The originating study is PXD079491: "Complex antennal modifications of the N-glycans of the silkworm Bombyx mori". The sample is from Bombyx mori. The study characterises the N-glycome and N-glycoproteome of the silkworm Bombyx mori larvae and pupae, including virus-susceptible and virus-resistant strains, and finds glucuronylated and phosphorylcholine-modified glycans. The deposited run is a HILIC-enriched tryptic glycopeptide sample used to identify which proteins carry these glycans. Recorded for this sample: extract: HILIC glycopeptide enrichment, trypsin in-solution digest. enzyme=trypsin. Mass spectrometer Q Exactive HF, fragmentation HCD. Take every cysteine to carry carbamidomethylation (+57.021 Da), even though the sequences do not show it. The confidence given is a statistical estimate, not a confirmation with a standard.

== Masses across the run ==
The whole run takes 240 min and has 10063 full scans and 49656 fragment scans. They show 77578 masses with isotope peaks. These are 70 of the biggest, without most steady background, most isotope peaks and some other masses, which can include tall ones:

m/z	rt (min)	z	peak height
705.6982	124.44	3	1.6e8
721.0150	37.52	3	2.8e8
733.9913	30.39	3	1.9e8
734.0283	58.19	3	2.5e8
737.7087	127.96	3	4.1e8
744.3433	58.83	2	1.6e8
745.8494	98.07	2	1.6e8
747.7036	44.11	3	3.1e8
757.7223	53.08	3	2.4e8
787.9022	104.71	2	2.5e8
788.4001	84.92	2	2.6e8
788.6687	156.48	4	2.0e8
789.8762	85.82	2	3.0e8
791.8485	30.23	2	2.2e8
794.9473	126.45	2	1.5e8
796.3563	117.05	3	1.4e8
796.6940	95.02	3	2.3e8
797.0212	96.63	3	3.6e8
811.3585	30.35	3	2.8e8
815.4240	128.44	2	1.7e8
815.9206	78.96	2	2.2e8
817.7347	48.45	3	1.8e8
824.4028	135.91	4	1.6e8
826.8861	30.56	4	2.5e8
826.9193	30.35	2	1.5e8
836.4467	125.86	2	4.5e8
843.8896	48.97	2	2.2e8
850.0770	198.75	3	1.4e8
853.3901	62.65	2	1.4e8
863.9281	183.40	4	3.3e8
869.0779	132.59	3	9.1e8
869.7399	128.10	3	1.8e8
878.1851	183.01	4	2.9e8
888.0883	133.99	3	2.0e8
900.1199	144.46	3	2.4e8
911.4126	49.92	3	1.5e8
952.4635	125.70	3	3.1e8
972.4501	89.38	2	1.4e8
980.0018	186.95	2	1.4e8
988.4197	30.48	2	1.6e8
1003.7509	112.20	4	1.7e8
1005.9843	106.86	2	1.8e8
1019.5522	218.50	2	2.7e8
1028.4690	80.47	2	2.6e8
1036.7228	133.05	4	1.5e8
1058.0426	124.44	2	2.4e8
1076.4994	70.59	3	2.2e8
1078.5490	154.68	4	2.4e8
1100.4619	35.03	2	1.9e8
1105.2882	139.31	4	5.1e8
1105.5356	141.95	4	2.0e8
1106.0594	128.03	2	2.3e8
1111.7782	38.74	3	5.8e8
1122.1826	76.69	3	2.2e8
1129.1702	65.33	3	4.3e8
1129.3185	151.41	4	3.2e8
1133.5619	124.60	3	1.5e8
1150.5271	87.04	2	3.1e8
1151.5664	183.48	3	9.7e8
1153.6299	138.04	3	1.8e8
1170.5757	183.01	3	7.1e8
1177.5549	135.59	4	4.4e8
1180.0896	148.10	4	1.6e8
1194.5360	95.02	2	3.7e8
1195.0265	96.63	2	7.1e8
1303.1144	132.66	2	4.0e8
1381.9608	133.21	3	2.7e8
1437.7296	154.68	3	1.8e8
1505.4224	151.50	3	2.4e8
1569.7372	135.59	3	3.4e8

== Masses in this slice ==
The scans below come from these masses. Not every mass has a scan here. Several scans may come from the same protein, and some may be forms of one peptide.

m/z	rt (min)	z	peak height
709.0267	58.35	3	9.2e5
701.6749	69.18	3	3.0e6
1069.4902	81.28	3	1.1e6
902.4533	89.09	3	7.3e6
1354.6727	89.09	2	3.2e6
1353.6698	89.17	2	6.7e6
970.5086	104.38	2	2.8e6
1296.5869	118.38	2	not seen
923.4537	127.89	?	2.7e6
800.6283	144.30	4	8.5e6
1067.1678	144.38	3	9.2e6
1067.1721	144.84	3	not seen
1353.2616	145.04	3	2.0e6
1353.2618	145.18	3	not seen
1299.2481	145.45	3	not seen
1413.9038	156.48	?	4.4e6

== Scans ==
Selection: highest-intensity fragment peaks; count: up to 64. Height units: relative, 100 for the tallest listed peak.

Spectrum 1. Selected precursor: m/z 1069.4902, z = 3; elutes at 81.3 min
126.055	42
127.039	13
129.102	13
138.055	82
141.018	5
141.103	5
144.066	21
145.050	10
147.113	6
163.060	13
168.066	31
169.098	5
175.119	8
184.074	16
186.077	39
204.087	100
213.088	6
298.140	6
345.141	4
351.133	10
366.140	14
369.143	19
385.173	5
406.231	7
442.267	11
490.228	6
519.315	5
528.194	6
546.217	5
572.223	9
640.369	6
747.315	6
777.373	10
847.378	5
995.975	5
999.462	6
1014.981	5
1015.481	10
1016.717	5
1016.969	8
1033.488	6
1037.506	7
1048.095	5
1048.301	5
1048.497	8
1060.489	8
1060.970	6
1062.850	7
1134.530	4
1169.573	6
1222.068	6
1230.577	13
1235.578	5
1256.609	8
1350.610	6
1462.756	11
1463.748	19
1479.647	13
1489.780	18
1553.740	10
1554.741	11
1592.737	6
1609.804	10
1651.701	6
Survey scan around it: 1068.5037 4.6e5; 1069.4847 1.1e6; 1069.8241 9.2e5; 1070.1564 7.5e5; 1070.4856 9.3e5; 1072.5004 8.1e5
Proposed peptide: SESVESQPNGPVEDTNTENTENETVIGTTK, 0.60
Source protein: JNK-interacting protein 3 (A0A8R2G9K7), if the peptide is right
Explained peaks:
129.102  y(1)-H2O+
147.113  y(1)+
385.173  b(4)-H2O+
406.231  y(4)+
519.315  y(5)+
747.315  b(7)+
1222.068  y(23)-NH3++
1230.577  y(23)++

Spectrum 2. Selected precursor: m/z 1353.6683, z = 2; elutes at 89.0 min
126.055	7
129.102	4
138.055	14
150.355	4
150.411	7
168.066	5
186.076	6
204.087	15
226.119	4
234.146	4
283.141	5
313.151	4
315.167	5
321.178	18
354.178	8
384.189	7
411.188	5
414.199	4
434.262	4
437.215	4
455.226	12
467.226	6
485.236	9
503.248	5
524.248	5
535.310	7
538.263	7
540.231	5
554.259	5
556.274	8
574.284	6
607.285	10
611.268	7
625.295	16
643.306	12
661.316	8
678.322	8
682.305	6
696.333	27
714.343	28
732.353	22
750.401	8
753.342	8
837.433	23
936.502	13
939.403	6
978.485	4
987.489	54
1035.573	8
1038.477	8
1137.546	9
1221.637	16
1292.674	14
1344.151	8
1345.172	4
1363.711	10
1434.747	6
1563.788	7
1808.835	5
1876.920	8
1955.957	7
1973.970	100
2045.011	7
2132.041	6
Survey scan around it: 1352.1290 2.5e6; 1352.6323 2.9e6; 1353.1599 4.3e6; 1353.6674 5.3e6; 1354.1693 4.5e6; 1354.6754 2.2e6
Proposed peptide: AAATSTASAPPTDEAAAGEVVSSQTISSK isolated at M+1, 0.99
Source protein: FERM domain-containing protein (A0A8R2R863)
Explained peaks:
129.102  y(1)-H2O+
234.146  y(2)+
315.167  b(4)+
321.178  y(3)+
384.189  b(5)-H2O+
411.188  internal PPTD
434.262  y(4)+
485.236  b(6)-H2O+
503.248  b(6)+
535.310  y(5)+
540.231  internal PPTDE
556.274  b(7)-H2O+
574.284  b(7)+
611.268  internal PPTDEA
643.306  b(8)-H2O+
661.316  b(8)+
714.343  b(9)-H2O+
732.353  b(9)+
750.401  y(7)+
837.433  y(8)+
936.502  y(9)+
978.485  y(20)-H2O++
987.489  y(20)++
1035.573  y(10)+
1221.637  y(12)+
1292.674  y(13)+
1344.151  prec-H2O++
1363.711  y(14)+
1434.747  y(15)+
1563.788  y(16)+
1876.920  y(19)+
1973.970  y(20)+
2045.011  y(21)+
2132.041  y(22)+

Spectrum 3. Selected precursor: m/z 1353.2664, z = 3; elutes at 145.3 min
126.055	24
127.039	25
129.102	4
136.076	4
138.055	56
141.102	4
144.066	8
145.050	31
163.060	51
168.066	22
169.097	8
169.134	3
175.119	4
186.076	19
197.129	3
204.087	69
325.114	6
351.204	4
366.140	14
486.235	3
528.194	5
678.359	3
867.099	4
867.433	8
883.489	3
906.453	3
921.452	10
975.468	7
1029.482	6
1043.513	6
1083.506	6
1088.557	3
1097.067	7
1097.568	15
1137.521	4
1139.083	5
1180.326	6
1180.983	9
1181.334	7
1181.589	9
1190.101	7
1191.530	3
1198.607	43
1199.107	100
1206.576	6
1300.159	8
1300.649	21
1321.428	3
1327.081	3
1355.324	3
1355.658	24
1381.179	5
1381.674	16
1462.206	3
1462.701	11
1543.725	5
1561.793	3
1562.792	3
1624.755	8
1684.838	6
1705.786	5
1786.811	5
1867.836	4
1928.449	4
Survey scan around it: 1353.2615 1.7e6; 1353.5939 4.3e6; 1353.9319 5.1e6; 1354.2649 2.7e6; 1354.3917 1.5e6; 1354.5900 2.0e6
Proposed peptide: IGNFSIELLYHTSNLEQSK plus an N-glycan near 1865 Da; its composition is open, 0.90
Source protein: Serpin-4A (692644, Q6Q2D6)
Explained peaks:
129.102  y(1)-H2O+
136.076  imm Y
138.055  oxonium HexNAc fragment
144.066  oxonium HexNAc fragment
168.066  oxonium HexNAc-2H2O
186.076  oxonium HexNAc-H2O
204.087  oxonium HexNAc
366.140  oxonium HexHexNAc
528.194  oxonium Hex2HexNAc
867.099  Y2+++
867.433  Y2+++ M+1
906.453  y(8)+
1043.513  y(9)+
1097.067  Y0++
1097.568  Y0++ M+1
1198.607  Y1++
1199.107  Y1++ M+1
1206.576  y(10)+
1300.159  Y2++
1300.649  Y2++ M+1
1381.179  Y3++
1381.674  Y3++ M+1
1462.206  Y4++
1561.793  y(13)+
1562.792  y(13)+ M+1
1684.838  b(15)-H2O+

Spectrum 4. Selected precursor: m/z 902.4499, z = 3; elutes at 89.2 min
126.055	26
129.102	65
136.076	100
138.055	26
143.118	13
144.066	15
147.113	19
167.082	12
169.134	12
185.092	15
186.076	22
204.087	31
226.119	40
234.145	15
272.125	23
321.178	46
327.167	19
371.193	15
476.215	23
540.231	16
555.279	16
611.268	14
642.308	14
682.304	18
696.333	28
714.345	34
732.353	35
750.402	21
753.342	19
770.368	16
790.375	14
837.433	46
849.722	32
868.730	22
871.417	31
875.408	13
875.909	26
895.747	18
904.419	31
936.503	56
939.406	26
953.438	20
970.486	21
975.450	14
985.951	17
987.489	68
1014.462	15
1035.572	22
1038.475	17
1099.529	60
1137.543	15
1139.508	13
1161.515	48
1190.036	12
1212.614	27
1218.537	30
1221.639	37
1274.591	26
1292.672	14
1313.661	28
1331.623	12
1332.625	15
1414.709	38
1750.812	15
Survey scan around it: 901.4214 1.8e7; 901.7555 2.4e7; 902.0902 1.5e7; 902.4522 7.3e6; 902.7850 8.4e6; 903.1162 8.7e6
Proposed peptide: AAATSTASAPPTDEAAAGEVVSSQTISSK, 0.90
Source protein: FERM domain-containing protein (A0A8R2R863)
Explained peaks:
129.102  y(1)-H2O+
147.113  y(1)+
234.145  y(2)+
272.125  internal EAA
321.178  y(3)+
327.167  internal ASAP
540.231  internal PPTDE
611.268  internal PPTDEA
714.345  b(9)-H2O+
732.353  b(9)+
750.402  y(7)+
837.433  y(8)+
936.503  y(9)+
987.489  y(20)++
1035.572  y(10)+
1221.639  y(12)+
1292.672  y(13)+
Probably co-isolated: TSTVTTIEVTQSASSYK, 2+, precursor 901.97. Ions: y(5)+ 555.279, y(6)+ 642.308, y(7)+ 770.368, y(8)+ 871.417, y(9)+ 970.486, y(10)+ 1099.529, y(11)+ 1212.614, y(12)+ 1313.661, y(13)+ 1414.709

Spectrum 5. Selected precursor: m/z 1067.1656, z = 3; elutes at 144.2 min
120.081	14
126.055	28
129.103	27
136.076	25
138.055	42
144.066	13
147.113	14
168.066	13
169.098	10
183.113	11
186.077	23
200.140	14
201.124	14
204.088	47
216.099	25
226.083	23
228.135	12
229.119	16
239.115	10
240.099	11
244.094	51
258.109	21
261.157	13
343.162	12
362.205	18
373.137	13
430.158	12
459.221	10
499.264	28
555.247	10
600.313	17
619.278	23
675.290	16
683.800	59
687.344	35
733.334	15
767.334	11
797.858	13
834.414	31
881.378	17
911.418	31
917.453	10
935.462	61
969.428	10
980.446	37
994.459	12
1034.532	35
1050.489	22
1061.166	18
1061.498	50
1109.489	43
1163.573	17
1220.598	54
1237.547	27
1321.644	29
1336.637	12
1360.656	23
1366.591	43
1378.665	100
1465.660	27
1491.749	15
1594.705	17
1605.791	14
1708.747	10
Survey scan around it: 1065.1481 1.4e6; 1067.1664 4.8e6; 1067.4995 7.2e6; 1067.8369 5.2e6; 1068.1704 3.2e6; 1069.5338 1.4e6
Proposed peptide: NEEGVTHNVEQEVENLGTGEVTFSTHTNK, 0.99
Source protein: FERM domain-containing protein (A0A8R2R863)
Explained peaks:
120.081  imm F
129.103  y(1)-H2O+
147.113  y(1)+
183.113  internal VT-H2O
200.140  internal NL-CO
201.124  internal VT
216.099  a(2)+
226.083  b(2)-H2O+
228.135  internal NL
229.119  internal VE
239.115  internal TH
240.099  internal EQ-H2O
244.094  b(2)+
258.109  internal EQ
261.157  y(2)+
343.162  internal NVE
362.205  y(3)+
373.137  b(3)+
430.158  b(4)+
499.264  y(4)+
555.247  b(10)++
600.313  y(5)+
619.278  b(11)++
675.290  b(12)-NH3++
683.800  b(12)++
687.344  y(6)+
733.334  b(13)++
767.334  b(7)+
797.858  b(14)++
834.414  y(7)+
881.378  b(8)+
911.418  b(16)++
917.453  y(17)++
935.462  y(8)+
980.446  b(9)+
1034.532  y(9)+
1061.166  prec-H2O+++
1061.498  prec-NH3+++
1109.489  b(10)+
1163.573  y(10)+
1220.598  y(11)+
1237.547  b(11)+
1321.644  y(12)+
1360.656  y(13)-H2O+
1366.591  b(12)+
1378.665  y(13)+
1465.660  b(13)+
1491.749  y(14)+
1594.705  b(14)+
1605.791  y(15)+
1708.747  b(15)+

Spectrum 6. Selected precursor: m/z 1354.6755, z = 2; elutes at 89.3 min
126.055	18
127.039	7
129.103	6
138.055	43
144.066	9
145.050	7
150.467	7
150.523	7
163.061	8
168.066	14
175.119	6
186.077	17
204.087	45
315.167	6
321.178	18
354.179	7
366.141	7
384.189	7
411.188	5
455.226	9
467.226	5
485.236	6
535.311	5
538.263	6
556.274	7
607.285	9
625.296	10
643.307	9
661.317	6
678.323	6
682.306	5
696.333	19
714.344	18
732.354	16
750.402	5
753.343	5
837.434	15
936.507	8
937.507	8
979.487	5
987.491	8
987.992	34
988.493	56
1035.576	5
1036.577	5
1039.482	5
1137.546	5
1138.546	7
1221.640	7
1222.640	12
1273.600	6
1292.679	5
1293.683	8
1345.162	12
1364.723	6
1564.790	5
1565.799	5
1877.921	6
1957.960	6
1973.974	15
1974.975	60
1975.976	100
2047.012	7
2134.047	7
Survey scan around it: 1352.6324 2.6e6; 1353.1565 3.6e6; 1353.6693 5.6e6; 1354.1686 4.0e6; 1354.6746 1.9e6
Proposed peptide: AAATSTASAPPTDEAAAGEVVSSQTISSK isolated at M+3, 0.90
Source protein: FERM domain-containing protein (A0A8R2R863)
Explained peaks:
129.103  y(1)-H2O+
315.167  b(4)+
321.178  y(3)+
384.189  b(5)-H2O+
411.188  internal PPTD
485.236  b(6)-H2O+
535.311  y(5)+
556.274  b(7)-H2O+
643.307  b(8)-H2O+
661.317  b(8)+
714.344  b(9)-H2O+
732.354  b(9)+
750.402  y(7)+
837.434  y(8)+
936.507  y(9)+
937.507  y(9)+ M+1
987.491  y(20)++
987.992  y(20)++ M+1
988.493  y(20)++ M+2
1035.576  y(10)+
1036.577  y(10)+ M+1
1221.640  y(12)+
1222.640  y(12)+ M+1
1292.679  y(13)+
1293.683  y(13)+ M+1
1973.974  y(20)+
1974.975  y(20)+ M+1
1975.976  y(20)+ M+2

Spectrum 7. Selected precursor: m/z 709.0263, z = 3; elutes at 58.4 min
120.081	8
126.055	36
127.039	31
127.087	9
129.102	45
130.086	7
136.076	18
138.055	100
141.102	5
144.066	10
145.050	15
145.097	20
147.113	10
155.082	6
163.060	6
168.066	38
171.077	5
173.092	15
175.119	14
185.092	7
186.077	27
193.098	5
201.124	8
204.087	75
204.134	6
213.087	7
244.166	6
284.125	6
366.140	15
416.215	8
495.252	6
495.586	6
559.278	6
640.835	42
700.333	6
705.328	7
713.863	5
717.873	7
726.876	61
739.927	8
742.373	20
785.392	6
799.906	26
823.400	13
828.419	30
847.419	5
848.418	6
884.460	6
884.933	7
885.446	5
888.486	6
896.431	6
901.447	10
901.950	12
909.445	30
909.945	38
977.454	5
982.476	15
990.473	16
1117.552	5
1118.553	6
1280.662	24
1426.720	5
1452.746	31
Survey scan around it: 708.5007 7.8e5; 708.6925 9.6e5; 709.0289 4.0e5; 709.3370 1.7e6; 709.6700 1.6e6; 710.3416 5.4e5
Proposed peptide: KIDPSQGHVDTVSGTVSPDGK isolated at M+1, 0.40 / KIDPSQ[Deamidated]GHVDTVSGTVSPDGK, 0.15
The 1 Da shift has two readings: isotope or deamidation.
Source protein: FERM domain-containing protein (A0A8R2R863), if the peptide is right
Explained peaks (best match):
129.102  y(1)-H2O+
130.086  y(1)-NH3+
147.113  y(1)+
204.134  y(2)+
416.215  y(4)+
742.373  y(8)-H2O+
847.419  y(9)+
848.418  y(9)+ M+1

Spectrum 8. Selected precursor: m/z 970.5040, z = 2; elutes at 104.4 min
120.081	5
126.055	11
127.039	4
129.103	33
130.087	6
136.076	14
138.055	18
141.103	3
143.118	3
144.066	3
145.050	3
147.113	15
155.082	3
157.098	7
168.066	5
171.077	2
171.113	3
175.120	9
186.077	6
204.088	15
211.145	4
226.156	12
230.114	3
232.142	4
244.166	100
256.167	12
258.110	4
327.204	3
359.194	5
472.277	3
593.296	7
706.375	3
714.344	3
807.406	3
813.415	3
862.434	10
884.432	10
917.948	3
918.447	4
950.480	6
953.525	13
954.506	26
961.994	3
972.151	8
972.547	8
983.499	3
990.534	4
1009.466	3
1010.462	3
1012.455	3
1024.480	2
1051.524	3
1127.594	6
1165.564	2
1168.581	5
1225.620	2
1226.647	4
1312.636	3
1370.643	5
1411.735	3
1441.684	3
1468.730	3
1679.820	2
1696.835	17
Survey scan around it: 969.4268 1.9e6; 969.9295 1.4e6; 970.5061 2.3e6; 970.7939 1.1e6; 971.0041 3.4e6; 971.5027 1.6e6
Proposed peptide: GVVASDGQVHTNFGVIDPK, 0.99
Source protein: FERM domain-containing protein (A0A8R2R863)
Explained peaks:
120.081  imm F
129.103  a(2)+
130.087  y(1)-NH3+
143.118  internal VA-CO
147.113  y(1)+
157.098  b(2)+
171.113  internal VA
226.156  y(2)-H2O+
244.166  y(2)+
256.167  b(3)+
327.204  b(4)+
359.194  y(3)+
472.277  y(4)+
706.375  y(13)++
714.344  b(8)+
807.406  y(15)++
813.415  b(9)+
950.480  b(10)+
961.994  prec-NH3++
990.534  y(9)+
1051.524  b(11)+
1127.594  y(10)+
1165.564  b(12)+
1226.647  y(11)+
1312.636  b(13)+
1411.735  y(13)+
1468.730  b(15)+
1679.820  b(17)-NH3+
1696.835  b(17)+

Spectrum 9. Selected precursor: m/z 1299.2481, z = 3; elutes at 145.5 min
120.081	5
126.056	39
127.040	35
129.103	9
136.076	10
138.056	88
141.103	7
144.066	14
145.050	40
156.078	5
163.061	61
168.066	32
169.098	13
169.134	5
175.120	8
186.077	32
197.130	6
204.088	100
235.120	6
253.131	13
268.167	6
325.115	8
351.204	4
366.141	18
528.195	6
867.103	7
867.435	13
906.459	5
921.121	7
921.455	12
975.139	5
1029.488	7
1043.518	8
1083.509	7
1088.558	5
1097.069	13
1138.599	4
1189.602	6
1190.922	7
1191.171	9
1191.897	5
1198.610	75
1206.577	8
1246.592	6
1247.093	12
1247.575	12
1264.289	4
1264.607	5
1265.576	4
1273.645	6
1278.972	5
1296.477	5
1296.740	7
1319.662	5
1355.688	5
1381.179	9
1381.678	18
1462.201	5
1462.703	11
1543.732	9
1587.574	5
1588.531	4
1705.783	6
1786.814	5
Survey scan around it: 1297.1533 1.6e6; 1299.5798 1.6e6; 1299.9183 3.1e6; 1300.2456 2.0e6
Proposed peptide: IGNFSIELLYHTSNLEQSK plus an N-glycan near 1703 Da; its composition is open, 0.90
Source protein: Serpin-4A (692644, Q6Q2D6)
Explained peaks:
120.081  imm F
129.103  y(1)-H2O+
136.076  imm Y
138.056  oxonium HexNAc fragment
144.066  oxonium HexNAc fragment
168.066  oxonium HexNAc-2H2O
186.077  oxonium HexNAc-H2O
204.088  oxonium HexNAc
366.141  oxonium HexHexNAc
528.195  oxonium Hex2HexNAc
867.103  Y2+++
867.435  Y2+++ M+1
906.459  y(8)+
921.121  Y3+++
921.455  Y3+++ M+1
975.139  Y4+++
1043.518  y(9)+
1097.069  Y0++
1198.610  Y1++
1206.577  y(10)+
1319.662  y(11)+
1381.179  Y3++
1381.678  Y3++ M+1
1462.201  Y4++
1462.703  Y4++ M+1

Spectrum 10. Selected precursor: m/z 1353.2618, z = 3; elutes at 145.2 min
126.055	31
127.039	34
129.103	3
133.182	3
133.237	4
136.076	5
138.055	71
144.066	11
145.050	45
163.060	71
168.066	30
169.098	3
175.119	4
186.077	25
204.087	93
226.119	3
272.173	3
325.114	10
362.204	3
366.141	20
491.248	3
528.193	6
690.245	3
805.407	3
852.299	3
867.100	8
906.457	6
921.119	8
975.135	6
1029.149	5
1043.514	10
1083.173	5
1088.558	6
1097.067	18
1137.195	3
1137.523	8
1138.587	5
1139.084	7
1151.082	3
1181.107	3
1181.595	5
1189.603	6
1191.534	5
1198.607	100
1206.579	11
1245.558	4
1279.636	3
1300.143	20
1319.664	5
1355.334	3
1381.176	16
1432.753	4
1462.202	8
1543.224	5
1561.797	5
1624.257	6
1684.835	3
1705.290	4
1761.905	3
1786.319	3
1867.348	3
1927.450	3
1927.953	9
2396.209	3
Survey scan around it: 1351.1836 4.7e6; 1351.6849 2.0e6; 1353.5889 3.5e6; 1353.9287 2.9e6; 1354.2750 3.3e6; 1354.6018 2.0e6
Proposed peptide: IGN[Glycan:HexNAc2Hex9]FSIELLYHTSNLEQSK, 0.90
Source protein: Serpin-4A (692644, Q6Q2D6)
Explained peaks:
129.103  y(1)-H2O+
136.076  imm Y
138.055  oxonium HexNAc fragment
144.066  oxonium HexNAc fragment
168.066  oxonium HexNAc-2H2O
186.077  oxonium HexNAc-H2O
204.087  oxonium HexNAc
362.204  y(3)+
366.141  oxonium HexHexNAc
491.248  y(4)+
528.193  oxonium Hex2HexNAc
805.407  y(7)+
867.100  Y2+++
906.457  y(8)+
921.119  Y3+++
975.135  Y4+++
1029.149  Y5+++
1043.514  y(9)+
1097.067  Y0++
1198.607  Y1++
1206.579  y(10)+
1300.143  Y2++
1319.664  y(11)+
1381.176  Y3++
1432.753  y(12)+
1462.202  Y4++
1543.224  Y5++
1561.797  y(13)+
1761.905  y(15)+
2396.209  Y1+

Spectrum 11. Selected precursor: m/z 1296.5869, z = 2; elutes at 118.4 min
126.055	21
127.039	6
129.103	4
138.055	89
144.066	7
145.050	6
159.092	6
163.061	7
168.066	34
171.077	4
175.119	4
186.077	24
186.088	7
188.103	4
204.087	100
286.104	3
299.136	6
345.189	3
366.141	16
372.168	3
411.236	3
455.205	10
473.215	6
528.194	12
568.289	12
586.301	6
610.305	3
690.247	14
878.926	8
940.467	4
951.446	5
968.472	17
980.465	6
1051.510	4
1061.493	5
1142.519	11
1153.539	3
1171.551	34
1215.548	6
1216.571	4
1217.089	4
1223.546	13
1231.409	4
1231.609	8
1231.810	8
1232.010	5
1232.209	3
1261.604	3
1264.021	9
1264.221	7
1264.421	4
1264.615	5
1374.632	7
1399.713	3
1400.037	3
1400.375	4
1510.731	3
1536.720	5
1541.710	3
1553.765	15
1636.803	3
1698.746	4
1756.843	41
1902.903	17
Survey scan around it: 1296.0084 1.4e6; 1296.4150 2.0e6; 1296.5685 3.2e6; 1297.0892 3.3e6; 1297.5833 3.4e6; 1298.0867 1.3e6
Proposed peptide: GQWTIPFNTSSTSK, glycosylated (about 1038 Da of glycan, composition uncertain), 0.90
Source protein: Serpin-4A (692644, Q6Q2D6)
Explained peaks:
129.103  y(1)-H2O+
138.055  oxonium HexNAc fragment
144.066  oxonium HexNAc fragment
159.092  imm W
168.066  oxonium HexNAc-2H2O
186.077  oxonium HexNAc-H2O
186.088  b(2)+
204.087  oxonium HexNAc
366.141  oxonium HexHexNAc
372.168  b(3)+
455.205  b(4)-H2O+
473.215  b(4)+
528.194  oxonium Hex2HexNAc
568.289  b(5)-H2O+
586.301  b(5)+
610.305  y(6)+
878.926  Y1++
951.446  y(9)-NH3+
968.472  y(9)+
980.465  Y2++
1061.493  Y3++
1142.519  Y4++
1223.546  Y5++
1553.765  Y0+
1756.843  Y1+
1902.903  Y1+Fuc+

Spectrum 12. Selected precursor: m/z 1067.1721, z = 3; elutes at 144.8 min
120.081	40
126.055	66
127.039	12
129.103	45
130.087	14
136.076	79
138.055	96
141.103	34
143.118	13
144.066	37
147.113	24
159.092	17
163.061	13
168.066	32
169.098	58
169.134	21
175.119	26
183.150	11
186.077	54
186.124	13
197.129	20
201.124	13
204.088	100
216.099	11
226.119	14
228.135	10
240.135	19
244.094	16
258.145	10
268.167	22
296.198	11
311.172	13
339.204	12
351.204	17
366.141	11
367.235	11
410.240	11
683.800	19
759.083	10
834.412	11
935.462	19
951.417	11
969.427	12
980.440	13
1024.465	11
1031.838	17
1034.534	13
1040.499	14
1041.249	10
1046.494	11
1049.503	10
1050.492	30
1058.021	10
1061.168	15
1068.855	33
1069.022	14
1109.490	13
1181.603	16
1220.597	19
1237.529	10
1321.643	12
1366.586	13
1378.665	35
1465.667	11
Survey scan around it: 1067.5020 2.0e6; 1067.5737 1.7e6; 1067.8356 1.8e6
Same precursor as scan 5. The peaks in common include that scan's b(13)+, y(1)+, y(7)+, y(8)+, y(9)+, y(11)+, y(12)+ and y(13)+.
Proposed peptide: NEEGVTHNVEQEVENLGTGEVTFSTHTNK, 0.90
Source protein: FERM domain-containing protein (A0A8R2R863)
Explained peaks:
120.081  imm F
129.103  y(1)-H2O+
130.087  y(1)-NH3+
147.113  y(1)+
216.099  a(2)+
240.135  internal GVT-H2O
244.094  b(2)+
258.145  internal GVT
683.800  b(12)++
834.412  y(7)+
935.462  y(8)+
980.440  b(9)+
1034.534  y(9)+
1061.168  prec-H2O+++
1109.490  b(10)+
1220.597  y(11)+
1321.643  y(12)+
1366.586  b(12)+
1378.665  y(13)+
1465.667  b(13)+

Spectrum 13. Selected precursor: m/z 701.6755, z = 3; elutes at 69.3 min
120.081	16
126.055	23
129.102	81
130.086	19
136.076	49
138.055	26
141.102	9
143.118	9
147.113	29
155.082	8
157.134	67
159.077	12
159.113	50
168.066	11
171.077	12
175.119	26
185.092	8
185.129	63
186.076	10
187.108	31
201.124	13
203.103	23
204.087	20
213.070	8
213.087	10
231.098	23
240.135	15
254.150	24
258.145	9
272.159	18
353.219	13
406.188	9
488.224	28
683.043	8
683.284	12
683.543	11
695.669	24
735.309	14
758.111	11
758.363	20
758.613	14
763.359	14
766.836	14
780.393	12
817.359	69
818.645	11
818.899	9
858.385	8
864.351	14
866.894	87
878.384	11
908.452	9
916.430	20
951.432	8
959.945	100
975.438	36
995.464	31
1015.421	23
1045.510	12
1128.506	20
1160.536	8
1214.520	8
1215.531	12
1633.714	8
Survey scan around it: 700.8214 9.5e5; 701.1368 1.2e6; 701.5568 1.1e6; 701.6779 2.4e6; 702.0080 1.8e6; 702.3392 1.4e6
Proposed peptide: IASVVTENEDHQYEQNVK, 0.99
Source protein: Ubiquinone biosynthesis protein (A0A8R2C8N0)
Explained peaks:
129.102  y(1)-H2O+
130.086  y(1)-NH3+
136.076  imm Y
147.113  y(1)+
157.134  a(2)+
159.077  internal AS
159.113  internal SV-CO
185.129  b(2)+
187.108  internal SV
201.124  internal VT
203.103  internal TE-CO
213.087  internal TE-H2O
231.098  internal TE
240.135  internal ASV-H2O
254.150  b(3)-H2O+
258.145  internal ASV
272.159  b(3)+
353.219  b(4)-H2O+
695.669  prec-H2O+++
763.359  y(6)-NH3+
766.836  y(12)++
780.393  y(6)+
817.359  y(13)++
858.385  y(14)-NH3++
866.894  y(14)++
908.452  y(7)+
916.430  y(15)++
951.432  y(16)-NH3++
959.945  y(16)++
995.464  y(17)++
1045.510  y(8)+
1160.536  y(9)+
1633.714  y(13)+

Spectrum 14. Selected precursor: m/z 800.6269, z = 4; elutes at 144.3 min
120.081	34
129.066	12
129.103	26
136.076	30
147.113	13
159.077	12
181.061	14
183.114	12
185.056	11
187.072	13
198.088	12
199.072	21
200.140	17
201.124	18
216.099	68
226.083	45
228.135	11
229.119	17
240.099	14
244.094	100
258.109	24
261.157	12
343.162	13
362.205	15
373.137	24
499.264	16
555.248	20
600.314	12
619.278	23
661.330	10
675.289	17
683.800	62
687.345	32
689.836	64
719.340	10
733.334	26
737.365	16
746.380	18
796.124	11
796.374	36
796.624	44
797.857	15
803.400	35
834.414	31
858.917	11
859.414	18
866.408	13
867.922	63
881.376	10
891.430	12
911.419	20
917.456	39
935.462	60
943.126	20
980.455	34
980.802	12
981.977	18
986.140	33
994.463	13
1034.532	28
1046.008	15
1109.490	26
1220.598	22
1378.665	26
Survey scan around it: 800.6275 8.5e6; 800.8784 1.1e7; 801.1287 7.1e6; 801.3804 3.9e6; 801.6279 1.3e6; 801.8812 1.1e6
Same neutral mass as scan 5, at another charge and at about the same time. Recurring here: scan 5's y(5)+, y(6)+, y(7)+, y(8)+, y(9)+, y(11)+, y(13)+ and y(17)++.
Proposed peptide: NEEGVTHNVEQEVENLGTGEVTFSTHTNK, 0.99
Source protein: FERM domain-containing protein (A0A8R2R863)
Explained peaks:
120.081  imm F
129.103  y(1)-H2O+
147.113  y(1)+
159.077  internal GT
183.114  internal VT-H2O
187.072  internal EG
200.140  internal NL-CO
201.124  internal VT
216.099  a(2)+
226.083  b(2)-H2O+
228.135  internal NL
229.119  internal VE
240.099  internal EQ-H2O
244.094  b(2)+
258.109  internal EQ
261.157  y(2)+
343.162  internal NVE
362.205  y(3)+
373.137  b(3)+
499.264  y(4)+
555.248  b(10)++
600.314  y(5)+
619.278  b(11)++
661.330  y(12)++
675.289  b(12)-NH3++
683.800  b(12)++
687.345  y(6)+
689.836  y(13)++
733.334  b(13)++
746.380  y(14)++
796.124  prec-H2O++++
796.374  prec-NH3++++
796.624  prec-NH3++++ M+1
797.857  b(14)++
803.400  y(15)++
834.414  y(7)+
858.917  y(16)-H2O++
859.414  y(16)-NH3++
867.922  y(16)++
881.376  b(8)+
911.419  b(16)++
917.456  y(17)++
935.462  y(8)+
943.126  y(26)+++
980.455  b(9)+
981.977  y(18)++
986.140  y(27)+++
1034.532  y(9)+
1046.008  y(19)++
1109.490  b(10)+
1220.598  y(11)+
1378.665  y(13)+

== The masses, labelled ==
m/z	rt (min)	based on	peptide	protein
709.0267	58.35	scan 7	KIDPSQGHVDTVSGTVSPDGK isolated at M+1 (only a guess)	FERM domain-containing protein (A0A8R2R863), if the peptide is right
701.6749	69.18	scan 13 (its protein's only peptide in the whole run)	IASVVTENEDHQYEQNVK	Ubiquinone biosynthesis protein (A0A8R2C8N0) (rests on one peptide)
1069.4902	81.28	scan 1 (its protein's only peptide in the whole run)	SESVESQPNGPVEDTNTENTENETVIGTTK (uncertain)	JNK-interacting protein 3 (A0A8R2G9K7), if the peptide is right (rests on one peptide)
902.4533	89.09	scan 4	AAATSTASAPPTDEAAAGEVVSSQTISSK	FERM domain-containing protein (A0A8R2R863)
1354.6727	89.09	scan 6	AAATSTASAPPTDEAAAGEVVSSQTISSK isolated at M+3	FERM domain-containing protein (A0A8R2R863)
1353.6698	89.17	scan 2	AAATSTASAPPTDEAAAGEVVSSQTISSK isolated at M+1	FERM domain-containing protein (A0A8R2R863)
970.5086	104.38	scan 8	GVVASDGQVHTNFGVIDPK	FERM domain-containing protein (A0A8R2R863)
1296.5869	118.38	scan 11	GQWTIPFNTSSTSK carrying about 1038 Da of N-glycan of unsettled composition	Serpin-4A (Q6Q2D6)
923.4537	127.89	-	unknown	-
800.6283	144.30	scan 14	NEEGVTHNVEQEVENLGTGEVTFSTHTNK	FERM domain-containing protein (A0A8R2R863)
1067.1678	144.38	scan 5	NEEGVTHNVEQEVENLGTGEVTFSTHTNK	FERM domain-containing protein (A0A8R2R863)
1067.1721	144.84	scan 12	NEEGVTHNVEQEVENLGTGEVTFSTHTNK	FERM domain-containing protein (A0A8R2R863)
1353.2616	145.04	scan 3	IGNFSIELLYHTSNLEQSK carrying about 1865 Da of N-glycan of unsettled composition	Serpin-4A (Q6Q2D6)
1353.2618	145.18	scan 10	IGN[Glycan:HexNAc2Hex9]FSIELLYHTSNLEQSK	Serpin-4A (Q6Q2D6)
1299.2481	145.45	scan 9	IGNFSIELLYHTSNLEQSK carrying about 1703 Da of N-glycan of unsettled composition	Serpin-4A (Q6Q2D6)
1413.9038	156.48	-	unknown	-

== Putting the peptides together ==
- Scans 2, 4, 5, 6, 8, 12 and 14: 3 peptides of FERM domain-containing protein (A0A8R2R863). These scans cover residues 1511-1529, 2779-2807 and 2938-2966 of its 3034 residues. Scan 7 may belong here too.
- Scans 3, 9, 10 and 11: 2 peptides of Serpin-4A (692644, Q6Q2D6). These scans cover residues 34-52 and 196-209 of its 410 residues.